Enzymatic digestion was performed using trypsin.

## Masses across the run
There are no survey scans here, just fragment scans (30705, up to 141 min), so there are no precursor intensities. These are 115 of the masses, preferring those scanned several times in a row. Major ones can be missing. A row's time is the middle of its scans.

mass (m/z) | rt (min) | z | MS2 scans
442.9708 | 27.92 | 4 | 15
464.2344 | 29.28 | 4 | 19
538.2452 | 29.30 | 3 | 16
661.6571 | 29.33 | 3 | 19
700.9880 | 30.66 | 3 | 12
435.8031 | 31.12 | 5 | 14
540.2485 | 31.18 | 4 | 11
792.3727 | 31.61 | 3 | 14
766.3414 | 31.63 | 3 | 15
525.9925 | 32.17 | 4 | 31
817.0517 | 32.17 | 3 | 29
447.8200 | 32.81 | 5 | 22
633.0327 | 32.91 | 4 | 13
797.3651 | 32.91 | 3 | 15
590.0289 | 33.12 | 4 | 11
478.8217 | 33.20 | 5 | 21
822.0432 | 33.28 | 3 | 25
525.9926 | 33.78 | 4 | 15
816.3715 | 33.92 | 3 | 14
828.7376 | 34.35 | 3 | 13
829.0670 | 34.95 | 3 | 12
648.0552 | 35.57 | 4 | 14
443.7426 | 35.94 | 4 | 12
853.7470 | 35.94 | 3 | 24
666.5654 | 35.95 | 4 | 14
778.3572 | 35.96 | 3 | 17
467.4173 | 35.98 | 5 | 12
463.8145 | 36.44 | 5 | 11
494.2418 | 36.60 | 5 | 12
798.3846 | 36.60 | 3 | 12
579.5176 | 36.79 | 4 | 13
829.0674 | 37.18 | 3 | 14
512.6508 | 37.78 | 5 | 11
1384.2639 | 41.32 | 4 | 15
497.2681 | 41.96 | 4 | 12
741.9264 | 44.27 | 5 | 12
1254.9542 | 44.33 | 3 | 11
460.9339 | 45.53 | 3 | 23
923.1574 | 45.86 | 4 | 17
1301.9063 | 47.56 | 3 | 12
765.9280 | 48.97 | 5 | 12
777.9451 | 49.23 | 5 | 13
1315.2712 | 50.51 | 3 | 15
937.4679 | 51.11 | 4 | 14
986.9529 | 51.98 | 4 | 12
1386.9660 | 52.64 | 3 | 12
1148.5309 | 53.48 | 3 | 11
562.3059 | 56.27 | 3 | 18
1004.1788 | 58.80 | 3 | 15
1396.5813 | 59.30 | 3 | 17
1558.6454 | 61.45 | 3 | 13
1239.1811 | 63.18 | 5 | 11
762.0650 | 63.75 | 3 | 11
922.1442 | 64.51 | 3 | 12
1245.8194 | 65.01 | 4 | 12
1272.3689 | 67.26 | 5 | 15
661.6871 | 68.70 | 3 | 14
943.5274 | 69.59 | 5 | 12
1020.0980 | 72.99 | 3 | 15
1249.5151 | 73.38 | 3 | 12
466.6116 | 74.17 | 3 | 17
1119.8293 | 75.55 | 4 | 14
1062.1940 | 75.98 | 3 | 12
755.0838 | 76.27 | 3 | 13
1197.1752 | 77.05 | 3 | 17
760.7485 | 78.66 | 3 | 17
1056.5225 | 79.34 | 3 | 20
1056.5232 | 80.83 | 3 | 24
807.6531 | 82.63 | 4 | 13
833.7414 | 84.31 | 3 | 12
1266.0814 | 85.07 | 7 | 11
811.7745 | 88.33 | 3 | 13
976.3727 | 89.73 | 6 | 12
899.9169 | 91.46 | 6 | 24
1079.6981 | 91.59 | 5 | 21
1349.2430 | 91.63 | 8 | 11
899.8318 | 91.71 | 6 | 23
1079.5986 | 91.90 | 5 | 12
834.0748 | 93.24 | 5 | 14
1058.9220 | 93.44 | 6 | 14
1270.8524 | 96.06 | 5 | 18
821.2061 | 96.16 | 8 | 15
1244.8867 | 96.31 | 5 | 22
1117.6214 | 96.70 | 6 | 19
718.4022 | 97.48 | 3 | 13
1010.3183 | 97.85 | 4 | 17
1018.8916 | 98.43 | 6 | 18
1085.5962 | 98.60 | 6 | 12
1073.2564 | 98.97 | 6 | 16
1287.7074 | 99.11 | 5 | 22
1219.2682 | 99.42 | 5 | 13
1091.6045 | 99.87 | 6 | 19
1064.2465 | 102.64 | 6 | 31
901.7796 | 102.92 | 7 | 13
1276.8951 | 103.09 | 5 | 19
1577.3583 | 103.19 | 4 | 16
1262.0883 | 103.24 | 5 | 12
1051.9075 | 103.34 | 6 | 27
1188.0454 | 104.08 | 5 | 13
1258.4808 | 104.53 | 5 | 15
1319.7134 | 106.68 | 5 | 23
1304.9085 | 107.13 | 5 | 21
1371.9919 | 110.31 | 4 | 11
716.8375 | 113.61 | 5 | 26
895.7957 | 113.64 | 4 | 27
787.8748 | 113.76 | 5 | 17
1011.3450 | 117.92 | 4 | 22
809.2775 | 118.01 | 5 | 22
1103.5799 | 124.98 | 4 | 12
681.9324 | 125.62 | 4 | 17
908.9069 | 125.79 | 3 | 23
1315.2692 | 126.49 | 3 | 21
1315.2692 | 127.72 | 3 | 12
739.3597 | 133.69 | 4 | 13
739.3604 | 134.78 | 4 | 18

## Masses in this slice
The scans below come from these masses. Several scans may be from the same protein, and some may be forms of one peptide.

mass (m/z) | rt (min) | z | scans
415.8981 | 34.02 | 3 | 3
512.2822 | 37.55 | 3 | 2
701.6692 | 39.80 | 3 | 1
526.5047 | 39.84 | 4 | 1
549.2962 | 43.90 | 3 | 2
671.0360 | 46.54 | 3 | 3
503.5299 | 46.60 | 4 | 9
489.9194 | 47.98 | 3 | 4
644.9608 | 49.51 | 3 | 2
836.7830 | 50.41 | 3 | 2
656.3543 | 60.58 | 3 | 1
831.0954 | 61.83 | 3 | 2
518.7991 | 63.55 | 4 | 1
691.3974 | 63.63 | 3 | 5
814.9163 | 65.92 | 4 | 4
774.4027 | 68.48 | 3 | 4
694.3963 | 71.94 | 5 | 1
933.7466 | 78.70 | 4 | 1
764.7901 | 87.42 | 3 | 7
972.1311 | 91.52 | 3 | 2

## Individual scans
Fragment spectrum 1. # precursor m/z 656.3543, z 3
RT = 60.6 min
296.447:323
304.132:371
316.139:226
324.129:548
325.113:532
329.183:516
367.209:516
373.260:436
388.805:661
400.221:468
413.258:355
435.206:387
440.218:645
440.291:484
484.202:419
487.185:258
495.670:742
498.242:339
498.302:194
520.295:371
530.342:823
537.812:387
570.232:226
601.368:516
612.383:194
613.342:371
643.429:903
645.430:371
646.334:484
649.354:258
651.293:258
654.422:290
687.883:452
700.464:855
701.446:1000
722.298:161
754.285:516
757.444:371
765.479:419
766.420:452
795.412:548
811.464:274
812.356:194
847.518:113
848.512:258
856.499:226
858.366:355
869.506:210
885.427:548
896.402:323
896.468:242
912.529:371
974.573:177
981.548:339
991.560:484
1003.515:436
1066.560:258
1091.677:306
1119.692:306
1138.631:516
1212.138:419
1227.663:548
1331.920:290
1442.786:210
Assignment: GLAQGTDVSFGSFGLKAVGR (strong)
Peak assignments: y5 = 530.342, y12 2+ = 613.342, y6 = 643.429, y8 = 847.518, y10 = 991.560, y11 = 1138.631

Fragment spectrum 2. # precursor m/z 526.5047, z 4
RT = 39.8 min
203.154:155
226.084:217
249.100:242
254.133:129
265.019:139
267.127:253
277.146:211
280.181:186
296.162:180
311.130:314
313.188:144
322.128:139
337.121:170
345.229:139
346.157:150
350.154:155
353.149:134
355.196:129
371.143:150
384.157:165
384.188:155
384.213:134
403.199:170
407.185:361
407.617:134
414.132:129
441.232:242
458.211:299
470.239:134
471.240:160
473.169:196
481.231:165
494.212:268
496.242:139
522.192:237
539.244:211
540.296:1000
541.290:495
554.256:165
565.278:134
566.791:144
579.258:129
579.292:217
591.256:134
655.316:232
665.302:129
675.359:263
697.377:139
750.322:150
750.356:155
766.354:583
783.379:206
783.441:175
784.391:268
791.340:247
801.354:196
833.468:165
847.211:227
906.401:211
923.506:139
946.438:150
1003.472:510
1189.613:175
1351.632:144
Assignment: VVESSSYYGKGYQDVEHR (strong)
Peak assignments: YYG internal = 384.157, y4 = 540.296, y5 = 655.316, y6-NH3 = 766.354, y6 = 783.379, y7 = 946.438, y8 = 1003.472, y11 = 1351.632

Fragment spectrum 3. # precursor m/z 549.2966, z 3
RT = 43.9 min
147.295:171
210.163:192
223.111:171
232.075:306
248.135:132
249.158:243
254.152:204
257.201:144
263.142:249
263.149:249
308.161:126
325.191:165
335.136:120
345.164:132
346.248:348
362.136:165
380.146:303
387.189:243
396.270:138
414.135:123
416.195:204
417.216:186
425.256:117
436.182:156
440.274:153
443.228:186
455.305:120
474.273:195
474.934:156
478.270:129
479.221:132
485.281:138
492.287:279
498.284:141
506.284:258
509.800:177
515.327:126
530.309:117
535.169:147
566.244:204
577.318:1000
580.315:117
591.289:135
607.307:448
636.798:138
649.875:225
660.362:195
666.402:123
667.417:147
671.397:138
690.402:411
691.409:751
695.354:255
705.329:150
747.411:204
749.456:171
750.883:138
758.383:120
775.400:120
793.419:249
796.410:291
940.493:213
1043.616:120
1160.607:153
Assignment: KVYTDVSYLAC[Carbamidomethyl]AKK (very strong)
Peak assignments: b2-H2O = 210.163, y2-H2O = 257.201, LAC[Carbamidomethyl] internal = 345.164, y3 = 346.248, YTD-H2O internal = 362.136, YTD internal = 380.146, b4-H2O = 474.273, VYTD internal = 479.221, b4 = 492.287, y4 = 506.284, y5 = 577.318, b5 = 607.307, y6 = 690.402, y13-NH3 2+ = 750.883, b7-H2O = 775.400, b7 = 793.419, y8 = 940.493

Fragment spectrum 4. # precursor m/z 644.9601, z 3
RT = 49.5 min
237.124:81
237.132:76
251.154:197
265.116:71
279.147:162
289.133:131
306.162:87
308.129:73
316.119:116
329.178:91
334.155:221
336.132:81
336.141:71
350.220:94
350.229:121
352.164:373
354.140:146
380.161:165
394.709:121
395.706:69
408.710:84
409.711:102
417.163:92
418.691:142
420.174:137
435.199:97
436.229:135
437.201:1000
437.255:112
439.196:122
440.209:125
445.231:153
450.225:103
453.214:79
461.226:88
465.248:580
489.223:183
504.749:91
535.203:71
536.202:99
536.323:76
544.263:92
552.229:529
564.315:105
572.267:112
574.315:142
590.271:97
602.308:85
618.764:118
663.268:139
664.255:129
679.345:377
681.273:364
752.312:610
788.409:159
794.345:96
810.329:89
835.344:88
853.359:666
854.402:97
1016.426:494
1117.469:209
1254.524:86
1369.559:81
Assignment: DVIHVDHTYTAEDMMR (strong); DVHIVDHTYTAEDMMR (very weak)
Peak assignments (first sequence): IH internal = 251.154, y2-NH3 = 289.133, y2 = 306.162, DHT-H2O internal = 336.132, VIH internal = 350.220, HVD internal = 352.164, DHT internal = 354.140, b7 2+ = 408.710, TAED internal = 417.163, y3-NH3 = 420.174, y3 = 437.201, a4 = 437.255, b8-H2O 2+ = 450.225, VDHT internal = 453.214, b4 = 465.248, HVDH internal = 489.223, y4-NH3 = 535.203, a5 = 536.323, y4 = 552.229, b5 = 564.315, y10-H2O 2+ = 618.764, y5-H2O = 663.268, b6 = 679.345, y5 = 681.273, y6 = 752.312, y13-H2O 2+ = 794.345, y7-H2O = 835.344, y7 = 853.359, y8 = 1016.426, y9 = 1117.469, y10 = 1254.524, y11 = 1369.559

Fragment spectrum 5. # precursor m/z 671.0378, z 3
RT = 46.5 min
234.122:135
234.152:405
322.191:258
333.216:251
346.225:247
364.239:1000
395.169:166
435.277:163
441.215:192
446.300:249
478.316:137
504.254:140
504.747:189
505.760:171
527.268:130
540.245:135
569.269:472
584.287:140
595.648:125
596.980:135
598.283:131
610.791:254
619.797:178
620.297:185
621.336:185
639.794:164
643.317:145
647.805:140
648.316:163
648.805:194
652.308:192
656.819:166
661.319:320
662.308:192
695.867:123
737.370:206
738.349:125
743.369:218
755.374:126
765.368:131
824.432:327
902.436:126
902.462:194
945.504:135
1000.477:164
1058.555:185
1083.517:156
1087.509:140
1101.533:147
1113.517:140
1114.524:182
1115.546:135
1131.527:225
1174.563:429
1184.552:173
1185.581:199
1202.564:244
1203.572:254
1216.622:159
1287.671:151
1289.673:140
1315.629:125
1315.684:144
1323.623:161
Assignment: ILHAADATGREVETTLVSK (strong)
Peak assignments: LHA internal = 322.191, y3 = 333.216, b3-H2O = 346.225, b3 = 364.239, HAAD internal = 395.169, b4 = 435.277, y4 = 446.300, y17 3+ = 595.648, b6 = 621.336, y13 2+ = 695.867, y16 2+ = 824.432, b12-H2O = 1216.622

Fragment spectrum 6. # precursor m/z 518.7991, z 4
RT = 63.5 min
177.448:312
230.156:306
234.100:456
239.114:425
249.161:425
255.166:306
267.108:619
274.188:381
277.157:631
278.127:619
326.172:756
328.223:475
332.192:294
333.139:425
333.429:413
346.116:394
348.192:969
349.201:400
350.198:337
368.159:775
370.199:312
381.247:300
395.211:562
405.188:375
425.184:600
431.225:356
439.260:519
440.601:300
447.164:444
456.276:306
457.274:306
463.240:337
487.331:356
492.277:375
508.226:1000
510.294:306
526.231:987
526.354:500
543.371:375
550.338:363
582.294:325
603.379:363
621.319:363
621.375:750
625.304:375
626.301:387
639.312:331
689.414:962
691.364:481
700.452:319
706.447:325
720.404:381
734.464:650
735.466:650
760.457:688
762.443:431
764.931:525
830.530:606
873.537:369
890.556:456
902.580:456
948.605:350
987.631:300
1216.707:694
Assignment: IYAPVGTHETLLAYLVRR (strong)
Peak assignments: a2 = 249.161, b2 = 277.157, TLL internal = 328.223, b3 = 348.192, THE internal = 368.159, y13 3+ = 510.294, y4-NH3 = 526.354, y4 = 543.371, y5-NH3 = 689.414, y5 = 706.447, y6-NH3 = 760.457, y13 2+ = 764.931, y7-NH3 = 873.537, y7 = 890.556, y10-NH3 = 1216.707

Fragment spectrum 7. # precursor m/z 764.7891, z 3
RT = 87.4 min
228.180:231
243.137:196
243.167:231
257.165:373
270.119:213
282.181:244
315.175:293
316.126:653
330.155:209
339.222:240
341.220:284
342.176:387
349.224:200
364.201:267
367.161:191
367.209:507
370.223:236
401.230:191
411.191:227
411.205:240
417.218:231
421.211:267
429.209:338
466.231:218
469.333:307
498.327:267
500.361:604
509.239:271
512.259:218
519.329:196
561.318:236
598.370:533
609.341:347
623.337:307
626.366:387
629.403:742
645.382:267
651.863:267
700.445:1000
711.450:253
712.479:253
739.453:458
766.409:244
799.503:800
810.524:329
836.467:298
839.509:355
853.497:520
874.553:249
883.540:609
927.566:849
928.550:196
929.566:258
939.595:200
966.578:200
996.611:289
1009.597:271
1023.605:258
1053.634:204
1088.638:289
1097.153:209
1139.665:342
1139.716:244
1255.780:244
Assignment: VSNNLLELRNLVQVAELIVR (very strong)
Peak assignments: y2-NH3 = 257.165, SNN internal = 316.126, NLL internal = 341.220, y4 = 500.361, y5 = 629.403, y6 = 700.445, y7 = 799.503, y8 = 927.566, y16 2+ = 939.595, y17 2+ = 996.611, y9-NH3 = 1009.597, y18 2+ = 1053.634, y19-NH3 2+ = 1088.638, y19 2+ = 1097.153, y10 = 1139.716

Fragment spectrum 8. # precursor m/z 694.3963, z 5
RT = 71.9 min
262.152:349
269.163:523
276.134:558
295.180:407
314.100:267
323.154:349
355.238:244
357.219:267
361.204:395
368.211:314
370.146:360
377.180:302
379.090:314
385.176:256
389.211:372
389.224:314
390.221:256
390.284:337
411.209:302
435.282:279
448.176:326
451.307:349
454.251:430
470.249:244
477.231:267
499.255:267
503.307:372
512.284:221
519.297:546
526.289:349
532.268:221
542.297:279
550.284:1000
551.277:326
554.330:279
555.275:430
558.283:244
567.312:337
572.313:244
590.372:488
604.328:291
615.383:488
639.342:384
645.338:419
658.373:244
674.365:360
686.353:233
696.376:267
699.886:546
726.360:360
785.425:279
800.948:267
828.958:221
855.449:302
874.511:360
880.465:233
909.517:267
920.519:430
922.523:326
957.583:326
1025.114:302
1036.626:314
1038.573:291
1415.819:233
Assignment: LFQLIIEDSVLTQQALLQQHLNKINPHSAR (weak)
Peak assignments: y7-NH3 2+ = 389.211, b3 = 389.224, y4 = 470.249, y5-NH3 = 550.284, b5 = 615.383, y16 2+ = 920.519, y8 = 922.523

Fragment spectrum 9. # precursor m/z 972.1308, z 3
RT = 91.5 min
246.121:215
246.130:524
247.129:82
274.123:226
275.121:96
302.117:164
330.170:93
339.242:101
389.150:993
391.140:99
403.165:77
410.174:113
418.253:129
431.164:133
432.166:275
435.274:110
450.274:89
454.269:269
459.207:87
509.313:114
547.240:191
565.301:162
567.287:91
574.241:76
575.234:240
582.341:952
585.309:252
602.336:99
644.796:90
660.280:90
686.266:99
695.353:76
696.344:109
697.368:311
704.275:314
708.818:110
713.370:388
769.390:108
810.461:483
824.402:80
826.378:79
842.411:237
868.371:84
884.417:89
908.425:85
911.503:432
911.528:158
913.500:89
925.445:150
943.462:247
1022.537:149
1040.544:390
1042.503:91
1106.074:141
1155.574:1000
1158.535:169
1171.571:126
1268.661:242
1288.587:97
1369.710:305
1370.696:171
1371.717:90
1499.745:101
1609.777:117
Assignment: C[Carbamidomethyl]LDWEPKIDMQETIDETLDFFLR (very strong)
Peak assignments: a2 = 246.130, b2 = 274.123, DW internal = 302.117, TID internal = 330.170, PKI internal = 339.242, b3 = 389.150, DFF internal = 410.174, y3-NH3 = 418.253, y3 = 435.274, PKID internal = 454.269, a4 = 547.240, b4 = 575.234, y4 = 582.341, PKIDM internal = 585.309, b10 2+ = 644.796, b5-H2O = 686.266, y5 = 697.368, b5 = 704.275, b11 2+ = 708.818, PKIDMQ internal = 713.370, y6 = 810.461, y7 = 911.503, y8-H2O = 1022.537, y8 = 1040.544, b8 = 1042.503, y18 2+ = 1106.074, y9 = 1155.574, y10 = 1268.661, b10 = 1288.587, y11 = 1369.710, y13-NH3 = 1609.777

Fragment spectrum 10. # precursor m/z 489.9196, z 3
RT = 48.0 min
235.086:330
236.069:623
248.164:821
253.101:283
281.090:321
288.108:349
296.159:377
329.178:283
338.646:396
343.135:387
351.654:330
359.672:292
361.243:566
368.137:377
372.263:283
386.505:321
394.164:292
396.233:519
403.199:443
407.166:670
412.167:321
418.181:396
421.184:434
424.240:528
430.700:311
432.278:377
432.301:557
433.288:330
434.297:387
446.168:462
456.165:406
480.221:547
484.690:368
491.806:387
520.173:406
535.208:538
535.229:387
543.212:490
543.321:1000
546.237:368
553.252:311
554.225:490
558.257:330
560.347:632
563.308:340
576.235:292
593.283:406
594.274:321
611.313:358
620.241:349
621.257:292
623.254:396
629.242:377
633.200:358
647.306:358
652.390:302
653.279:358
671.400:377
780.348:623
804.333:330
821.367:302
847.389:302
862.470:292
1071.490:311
Assignment: NLDHNWQQALTK (very strong)
Peak assignments: y2 = 248.164, y3 = 361.243, y4 = 432.278, b4 = 480.221, y5-NH3 = 543.321, y5 = 560.347, y9 2+ = 563.308, b5 = 594.274, b6 = 780.348

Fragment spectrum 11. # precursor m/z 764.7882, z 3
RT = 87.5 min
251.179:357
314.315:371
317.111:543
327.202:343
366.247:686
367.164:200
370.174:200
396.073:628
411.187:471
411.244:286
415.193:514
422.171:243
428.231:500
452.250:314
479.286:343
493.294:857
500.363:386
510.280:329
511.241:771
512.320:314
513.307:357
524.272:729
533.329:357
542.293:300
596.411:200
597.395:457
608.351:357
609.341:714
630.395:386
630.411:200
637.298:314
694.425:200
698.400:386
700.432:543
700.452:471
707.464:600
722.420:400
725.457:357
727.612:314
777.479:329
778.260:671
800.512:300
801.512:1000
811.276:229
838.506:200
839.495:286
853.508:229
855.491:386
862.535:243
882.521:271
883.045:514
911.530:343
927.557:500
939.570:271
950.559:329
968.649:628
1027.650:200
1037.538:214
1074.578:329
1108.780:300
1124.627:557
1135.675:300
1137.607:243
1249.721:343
The same precursor as scan 7 and at about the same time. Shared peaks include that scan's y4, y6 and y8.
Assignment: VSNNLLELRNLVQVAELIVR (strong)
Peak assignments: b4 = 415.193, y4 = 500.363, y6 = 700.432, y15 2+ = 883.045, y8 = 927.557, y16 2+ = 939.570

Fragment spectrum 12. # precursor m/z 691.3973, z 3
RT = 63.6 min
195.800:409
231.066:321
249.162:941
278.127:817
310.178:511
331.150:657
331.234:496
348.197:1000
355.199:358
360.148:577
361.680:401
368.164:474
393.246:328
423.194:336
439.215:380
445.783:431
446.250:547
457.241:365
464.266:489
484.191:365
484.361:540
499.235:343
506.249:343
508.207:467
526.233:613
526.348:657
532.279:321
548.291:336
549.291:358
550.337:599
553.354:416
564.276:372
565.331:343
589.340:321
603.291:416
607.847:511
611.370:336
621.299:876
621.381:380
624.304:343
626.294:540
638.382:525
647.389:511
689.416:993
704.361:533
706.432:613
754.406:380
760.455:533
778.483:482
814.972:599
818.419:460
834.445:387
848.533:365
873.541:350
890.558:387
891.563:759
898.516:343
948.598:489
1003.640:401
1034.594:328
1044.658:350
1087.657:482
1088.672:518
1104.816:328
The same neutral mass as scan 6, in a different charge state and at about the same time. Recurring here: scan 6's b3, y5 and y7.
Assignment: IYAPVGTHETLLAYLVRR (strong)
Peak assignments: a2 = 249.162, b3 = 348.197, PVGT internal = 355.199, y7 2+ = 445.783, y4-NH3 = 526.348, PVGTHE internal = 621.299, y5-NH3 = 689.416, y5 = 706.432, y6-NH3 = 760.455, y7-NH3 = 873.541, y7 = 890.558, y16 2+ = 898.516, y8 = 1003.640, y9-NH3 = 1087.657

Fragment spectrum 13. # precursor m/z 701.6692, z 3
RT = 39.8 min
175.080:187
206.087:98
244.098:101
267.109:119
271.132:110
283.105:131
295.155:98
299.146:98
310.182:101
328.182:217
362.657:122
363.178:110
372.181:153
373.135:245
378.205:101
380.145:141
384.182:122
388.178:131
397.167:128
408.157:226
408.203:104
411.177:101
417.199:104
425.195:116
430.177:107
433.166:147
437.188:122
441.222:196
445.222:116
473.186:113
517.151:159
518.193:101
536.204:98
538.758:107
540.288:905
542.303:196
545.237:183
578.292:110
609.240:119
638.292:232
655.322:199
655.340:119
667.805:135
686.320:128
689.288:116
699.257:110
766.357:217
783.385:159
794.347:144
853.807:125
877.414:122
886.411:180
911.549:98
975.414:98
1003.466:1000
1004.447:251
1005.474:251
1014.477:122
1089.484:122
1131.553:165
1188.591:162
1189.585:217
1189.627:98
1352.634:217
Same neutral mass as scan 2, in a different charge state and at about the same time. The peaks in common include that scan's y4, y5, y6 and y8.
Assignment: VVESSSYYGKGYQDVEHR (strong)
Peak assignments: y2-NH3 = 295.155, b3-H2O = 310.182, b3 = 328.182, y3 = 441.222, y4 = 540.288, y5-NH3 = 638.292, y5 = 655.322, y11-NH3 2+ = 667.805, y6-NH3 = 766.357, y6 = 783.385, y8 = 1003.466, y9 = 1131.553, y10 = 1188.591, y10 13C = 1189.585

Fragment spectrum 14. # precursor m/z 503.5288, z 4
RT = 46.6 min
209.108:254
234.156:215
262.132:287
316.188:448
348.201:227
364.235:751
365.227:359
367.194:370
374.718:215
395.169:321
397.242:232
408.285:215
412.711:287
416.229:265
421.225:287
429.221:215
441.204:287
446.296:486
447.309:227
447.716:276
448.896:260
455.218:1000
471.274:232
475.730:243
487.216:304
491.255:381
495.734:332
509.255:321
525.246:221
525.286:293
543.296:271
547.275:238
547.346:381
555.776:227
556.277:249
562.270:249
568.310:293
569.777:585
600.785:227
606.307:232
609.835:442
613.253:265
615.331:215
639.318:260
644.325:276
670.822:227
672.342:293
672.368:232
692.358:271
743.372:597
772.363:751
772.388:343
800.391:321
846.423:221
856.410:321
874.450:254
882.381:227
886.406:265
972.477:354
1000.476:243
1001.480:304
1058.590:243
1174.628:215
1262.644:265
Assignment: ILHAADATGREVETTLVSK (weak)
Peak assignments: y3-NH3 = 316.188, b3 = 364.235, y4 = 446.296, y5 = 547.346, y11 2+ = 609.835

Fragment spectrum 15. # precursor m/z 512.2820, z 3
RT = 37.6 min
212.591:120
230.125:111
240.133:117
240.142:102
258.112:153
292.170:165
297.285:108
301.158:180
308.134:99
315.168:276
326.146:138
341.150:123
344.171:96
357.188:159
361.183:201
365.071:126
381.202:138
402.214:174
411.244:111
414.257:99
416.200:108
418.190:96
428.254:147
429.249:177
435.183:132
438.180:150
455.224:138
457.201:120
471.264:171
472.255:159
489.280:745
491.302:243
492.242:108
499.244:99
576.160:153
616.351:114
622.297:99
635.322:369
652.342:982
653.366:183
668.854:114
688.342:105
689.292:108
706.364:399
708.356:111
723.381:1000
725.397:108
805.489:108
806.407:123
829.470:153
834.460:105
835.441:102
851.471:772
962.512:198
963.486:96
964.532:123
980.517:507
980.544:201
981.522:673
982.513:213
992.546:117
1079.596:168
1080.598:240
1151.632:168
Assignment: VVDAAVEKAYKGER (very strong)
Peak assignments: KGE internal = 315.168, y3 = 361.183, AVEK internal = 428.254, y4-H2O = 471.264, y4-NH3 = 472.255, y4 = 489.280, KAYK internal = 491.302, y5-NH3 = 635.322, y5 = 652.342, y12 2+ = 668.854, y6-NH3 = 706.364, y6 = 723.381, y7-NH3 = 834.460, y7 = 851.471, y8-H2O = 962.512, y8-NH3 = 963.486, y8 = 980.517, y9 = 1079.596

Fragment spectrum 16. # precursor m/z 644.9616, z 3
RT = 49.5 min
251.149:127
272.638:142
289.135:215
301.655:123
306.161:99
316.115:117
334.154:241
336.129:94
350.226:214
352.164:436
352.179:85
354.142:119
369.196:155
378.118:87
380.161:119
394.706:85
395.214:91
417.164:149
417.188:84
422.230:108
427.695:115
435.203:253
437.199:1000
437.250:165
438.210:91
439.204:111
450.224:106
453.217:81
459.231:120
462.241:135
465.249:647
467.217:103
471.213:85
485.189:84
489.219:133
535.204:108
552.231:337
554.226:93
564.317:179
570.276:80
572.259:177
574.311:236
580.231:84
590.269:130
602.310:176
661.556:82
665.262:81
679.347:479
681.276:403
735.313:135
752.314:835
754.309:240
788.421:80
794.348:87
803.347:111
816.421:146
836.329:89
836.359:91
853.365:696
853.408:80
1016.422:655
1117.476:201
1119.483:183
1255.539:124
Same precursor as scan 4 and at about the same time. The peaks in common include scan 4's y2, y3, y4, y5, y6, y7, y8 and y9.
Assignment: DVIHVDHTYTAEDMMR (very strong)
Peak assignments: y2-NH3 = 289.135, y2 = 306.161, AED internal = 316.115, HVD internal = 352.164, DHT internal = 354.142, DMM internal = 378.118, TAED internal = 417.164, y3 = 437.199, b8-H2O 2+ = 450.224, b8 2+ = 459.231, b4 = 465.249, y4-NH3 = 535.204, y4 = 552.231, b5 = 564.317, b6 = 679.347, y5 = 681.276, y6 = 752.314, y13-H2O 2+ = 794.348, y13 2+ = 803.347, y7-NH3 = 836.329, y7 = 853.365, y8 = 1016.422, y9 = 1117.476

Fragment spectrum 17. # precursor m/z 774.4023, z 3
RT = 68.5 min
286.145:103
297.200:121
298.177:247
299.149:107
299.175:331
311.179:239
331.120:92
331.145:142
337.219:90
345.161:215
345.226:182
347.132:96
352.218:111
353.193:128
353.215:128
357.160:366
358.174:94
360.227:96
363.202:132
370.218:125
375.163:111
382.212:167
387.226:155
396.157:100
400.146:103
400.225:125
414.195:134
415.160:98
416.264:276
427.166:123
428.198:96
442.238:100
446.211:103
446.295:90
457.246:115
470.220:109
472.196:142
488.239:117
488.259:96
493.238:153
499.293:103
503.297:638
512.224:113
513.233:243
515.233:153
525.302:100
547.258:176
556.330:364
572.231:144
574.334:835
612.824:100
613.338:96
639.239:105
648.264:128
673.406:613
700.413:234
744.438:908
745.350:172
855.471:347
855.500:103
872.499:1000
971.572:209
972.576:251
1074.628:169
Assignment: TTLAC[Carbamidomethyl]LTSADNTTVQAVASAIGR (strong)
Peak assignments: b3-H2O = 298.177, VQA internal = 299.175, LAC[Carbamidomethyl] internal = 345.161, y3 = 345.226, b4 = 387.226, TVQA internal = 400.225, y4 = 416.264, TLAC[Carbamidomethyl] internal = 446.211, y5 = 503.297, b5 = 547.258, y6-H2O = 556.330, y6 = 574.334, y7 = 673.406, y8 = 744.438, y9-NH3 = 855.471, y9 = 872.499, y10 = 971.572, y10 13C = 972.576

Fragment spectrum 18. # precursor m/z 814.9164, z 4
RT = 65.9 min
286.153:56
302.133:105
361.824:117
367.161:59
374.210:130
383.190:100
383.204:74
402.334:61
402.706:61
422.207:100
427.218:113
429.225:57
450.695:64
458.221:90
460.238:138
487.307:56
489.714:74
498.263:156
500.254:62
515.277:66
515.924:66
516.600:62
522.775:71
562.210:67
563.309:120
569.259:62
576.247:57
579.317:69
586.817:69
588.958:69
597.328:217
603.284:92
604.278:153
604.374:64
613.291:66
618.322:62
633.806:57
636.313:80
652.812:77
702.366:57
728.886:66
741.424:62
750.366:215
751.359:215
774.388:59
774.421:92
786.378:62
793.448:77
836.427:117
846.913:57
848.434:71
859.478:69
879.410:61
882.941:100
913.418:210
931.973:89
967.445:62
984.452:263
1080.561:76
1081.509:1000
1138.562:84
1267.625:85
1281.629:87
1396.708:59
Assignment: MKKTAEDYLGEPVTEAVITVPAYFNDAQR (strong)
Peak assignments: y2-NH3 = 286.153, TAE internal = 302.133, y6-NH3 2+ = 367.161, y3 = 374.210, b7 2+ = 402.706, EPVT internal = 427.218, PVTEAV internal = 597.328, y5 = 603.284, b11 2+ = 633.806, y6 = 750.366, y14-NH3 2+ = 774.388, b7-H2O = 786.378, b23 3+ = 836.427, b15 2+ = 846.913, y7 = 913.418, b17 2+ = 931.973, b8 = 967.445, y8 = 984.452, y9 = 1081.509, y11 = 1281.629

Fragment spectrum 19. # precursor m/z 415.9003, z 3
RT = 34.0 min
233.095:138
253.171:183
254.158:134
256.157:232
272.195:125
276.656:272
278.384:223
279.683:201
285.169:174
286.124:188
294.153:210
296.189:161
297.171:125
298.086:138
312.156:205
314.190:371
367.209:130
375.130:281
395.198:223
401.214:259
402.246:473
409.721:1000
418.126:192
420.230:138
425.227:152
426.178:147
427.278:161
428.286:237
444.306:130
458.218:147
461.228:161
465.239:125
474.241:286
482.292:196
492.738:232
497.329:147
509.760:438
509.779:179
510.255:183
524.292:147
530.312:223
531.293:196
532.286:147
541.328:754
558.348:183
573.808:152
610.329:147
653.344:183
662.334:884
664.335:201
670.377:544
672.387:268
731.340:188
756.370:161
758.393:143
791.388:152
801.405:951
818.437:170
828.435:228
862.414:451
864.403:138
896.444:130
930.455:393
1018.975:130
Assignment: VKAEMENLRR (strong)
Peak assignments: y6 2+ = 409.721, y3-NH3 = 427.278, y3 = 444.306, y7-H2O 2+ = 465.239, y7 2+ = 474.241, y8 2+ = 509.760, y4-NH3 = 541.328, y4 = 558.348, y9 2+ = 573.808, y6-NH3 = 801.405, y6 = 818.437, y7-NH3 = 930.455

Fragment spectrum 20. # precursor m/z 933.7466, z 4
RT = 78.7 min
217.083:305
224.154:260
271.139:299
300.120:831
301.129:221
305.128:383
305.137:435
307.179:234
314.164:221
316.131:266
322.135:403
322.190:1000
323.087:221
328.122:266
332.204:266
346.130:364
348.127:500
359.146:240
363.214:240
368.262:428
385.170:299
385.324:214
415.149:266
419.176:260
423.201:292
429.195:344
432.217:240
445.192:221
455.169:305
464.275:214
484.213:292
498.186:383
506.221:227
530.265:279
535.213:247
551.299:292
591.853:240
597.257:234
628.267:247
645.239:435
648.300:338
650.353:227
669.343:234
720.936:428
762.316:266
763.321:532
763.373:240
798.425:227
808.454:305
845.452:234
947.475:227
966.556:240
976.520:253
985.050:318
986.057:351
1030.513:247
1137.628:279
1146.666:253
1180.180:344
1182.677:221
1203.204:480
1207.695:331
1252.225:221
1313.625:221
Assignment: GYTFVSETDTEVIAHLVNWELKQGGTLREAVLR (weak)
Peak assignments: b3 = 322.135, y13 2+ = 720.936, y17-NH3 2+ = 976.520, y17 2+ = 985.050, y30 3+ = 1137.628, y11-NH3 = 1182.677

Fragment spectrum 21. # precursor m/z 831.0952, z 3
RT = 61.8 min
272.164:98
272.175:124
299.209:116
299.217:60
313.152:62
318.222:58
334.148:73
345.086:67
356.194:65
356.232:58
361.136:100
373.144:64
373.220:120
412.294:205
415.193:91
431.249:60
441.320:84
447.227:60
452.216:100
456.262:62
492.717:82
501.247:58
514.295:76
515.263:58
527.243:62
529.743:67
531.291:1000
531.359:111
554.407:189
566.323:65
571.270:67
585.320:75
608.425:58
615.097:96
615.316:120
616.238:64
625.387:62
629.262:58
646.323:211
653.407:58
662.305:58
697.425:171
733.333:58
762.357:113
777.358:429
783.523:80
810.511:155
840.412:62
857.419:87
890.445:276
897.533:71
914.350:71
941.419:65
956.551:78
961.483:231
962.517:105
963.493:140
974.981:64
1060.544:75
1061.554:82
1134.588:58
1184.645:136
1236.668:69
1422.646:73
Assignment: GKIIGIDLGTTN[Deamidated]SC[Carbamidomethyl]VAIMDGTTPR (very strong)
Peak assignments: LGT internal = 272.164, y2 = 272.175, b3 = 299.209, y3-NH3 = 356.194, y3 = 373.220, b4 = 412.294, y4-H2O = 456.262, y5 = 531.291, y6 = 646.323, b7 = 697.425, y14 2+ = 762.357, y7 = 777.358, b8 = 810.511, y8 = 890.445, y9 = 961.483, y10 = 1060.544, y10 13C = 1061.554, b12 = 1184.645, y13 = 1422.646

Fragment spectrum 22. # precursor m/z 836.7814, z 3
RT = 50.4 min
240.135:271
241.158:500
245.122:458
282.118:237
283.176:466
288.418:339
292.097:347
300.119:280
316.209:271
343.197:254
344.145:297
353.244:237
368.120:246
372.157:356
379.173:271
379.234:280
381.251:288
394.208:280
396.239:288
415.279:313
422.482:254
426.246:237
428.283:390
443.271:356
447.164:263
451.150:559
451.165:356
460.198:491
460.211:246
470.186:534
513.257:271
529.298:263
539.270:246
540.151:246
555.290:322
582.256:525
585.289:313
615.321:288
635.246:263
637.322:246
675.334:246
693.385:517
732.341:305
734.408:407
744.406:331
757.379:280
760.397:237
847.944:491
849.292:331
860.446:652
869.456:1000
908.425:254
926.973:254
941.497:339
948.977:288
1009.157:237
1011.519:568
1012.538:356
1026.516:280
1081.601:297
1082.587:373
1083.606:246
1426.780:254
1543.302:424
Assignment: VGTLAITDHDTTAAIAPAREEISR (weak)
Peak assignments: b3-H2O = 240.135, y2-NH3 = 245.122, y5-H2O = 615.321, b14-H2O 2+ = 675.334, y14-H2O 2+ = 734.408, y7 = 860.446, y16 2+ = 869.456, y17 2+ = 926.973, y9-NH3 = 1011.519

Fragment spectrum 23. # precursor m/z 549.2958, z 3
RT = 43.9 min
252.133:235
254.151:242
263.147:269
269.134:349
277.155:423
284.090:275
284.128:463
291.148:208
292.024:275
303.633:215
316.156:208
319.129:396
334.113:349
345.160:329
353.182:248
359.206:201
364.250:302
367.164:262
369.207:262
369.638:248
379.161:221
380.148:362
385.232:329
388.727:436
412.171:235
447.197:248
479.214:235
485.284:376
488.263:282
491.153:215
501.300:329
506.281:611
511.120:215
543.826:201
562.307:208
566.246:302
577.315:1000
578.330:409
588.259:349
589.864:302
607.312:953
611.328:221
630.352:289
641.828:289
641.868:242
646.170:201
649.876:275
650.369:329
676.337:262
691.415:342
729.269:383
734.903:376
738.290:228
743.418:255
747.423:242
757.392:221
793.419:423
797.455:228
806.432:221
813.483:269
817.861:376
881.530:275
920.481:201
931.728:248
Same precursor as scan 3 and at about the same time. Shared peaks include scan 3's b5, b7, y4 and y5.
Assignment: KVYTDVSYLAC[Carbamidomethyl]AKK (strong)
Peak assignments: y4-H2O = 488.263, y4 = 506.281, y5 = 577.315, b5 = 607.312, b7 = 793.419

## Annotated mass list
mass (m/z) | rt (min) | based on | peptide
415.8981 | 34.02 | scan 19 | VKAEMENLRR
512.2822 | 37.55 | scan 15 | VVDAAVEKAYKGER
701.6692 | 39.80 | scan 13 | VVESSSYYGKGYQDVEHR
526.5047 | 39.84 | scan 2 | VVESSSYYGKGYQDVEHR
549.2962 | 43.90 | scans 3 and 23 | KVYTDVSYLAC[Carbamidomethyl]AKK
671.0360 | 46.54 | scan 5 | ILHAADATGREVETTLVSK
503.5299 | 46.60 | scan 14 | ILHAADATGREVETTLVSK (uncertain)
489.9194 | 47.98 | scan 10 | NLDHNWQQALTK
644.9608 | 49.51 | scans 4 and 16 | DVIHVDHTYTAEDMMR
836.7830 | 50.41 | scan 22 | VGTLAITDHDTTAAIAPAREEISR (uncertain)
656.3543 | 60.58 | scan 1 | GLAQGTDVSFGSFGLKAVGR
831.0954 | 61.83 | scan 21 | GKIIGIDLGTTN[Deamidated]SC[Carbamidomethyl]VAIMDGTTPR
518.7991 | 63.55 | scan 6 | IYAPVGTHETLLAYLVRR
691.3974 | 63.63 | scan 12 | IYAPVGTHETLLAYLVRR
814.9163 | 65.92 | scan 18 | MKKTAEDYLGEPVTEAVITVPAYFNDAQR
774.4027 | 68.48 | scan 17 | TTLAC[Carbamidomethyl]LTSADNTTVQAVASAIGR
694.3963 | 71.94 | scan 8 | LFQLIIEDSVLTQQALLQQHLNKINPHSAR (uncertain)
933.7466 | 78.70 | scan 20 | GYTFVSETDTEVIAHLVNWELKQGGTLREAVLR (uncertain)
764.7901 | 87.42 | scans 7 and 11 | VSNNLLELRNLVQVAELIVR
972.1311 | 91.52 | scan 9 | C[Carbamidomethyl]LDWEPKIDMQETIDETLDFFLR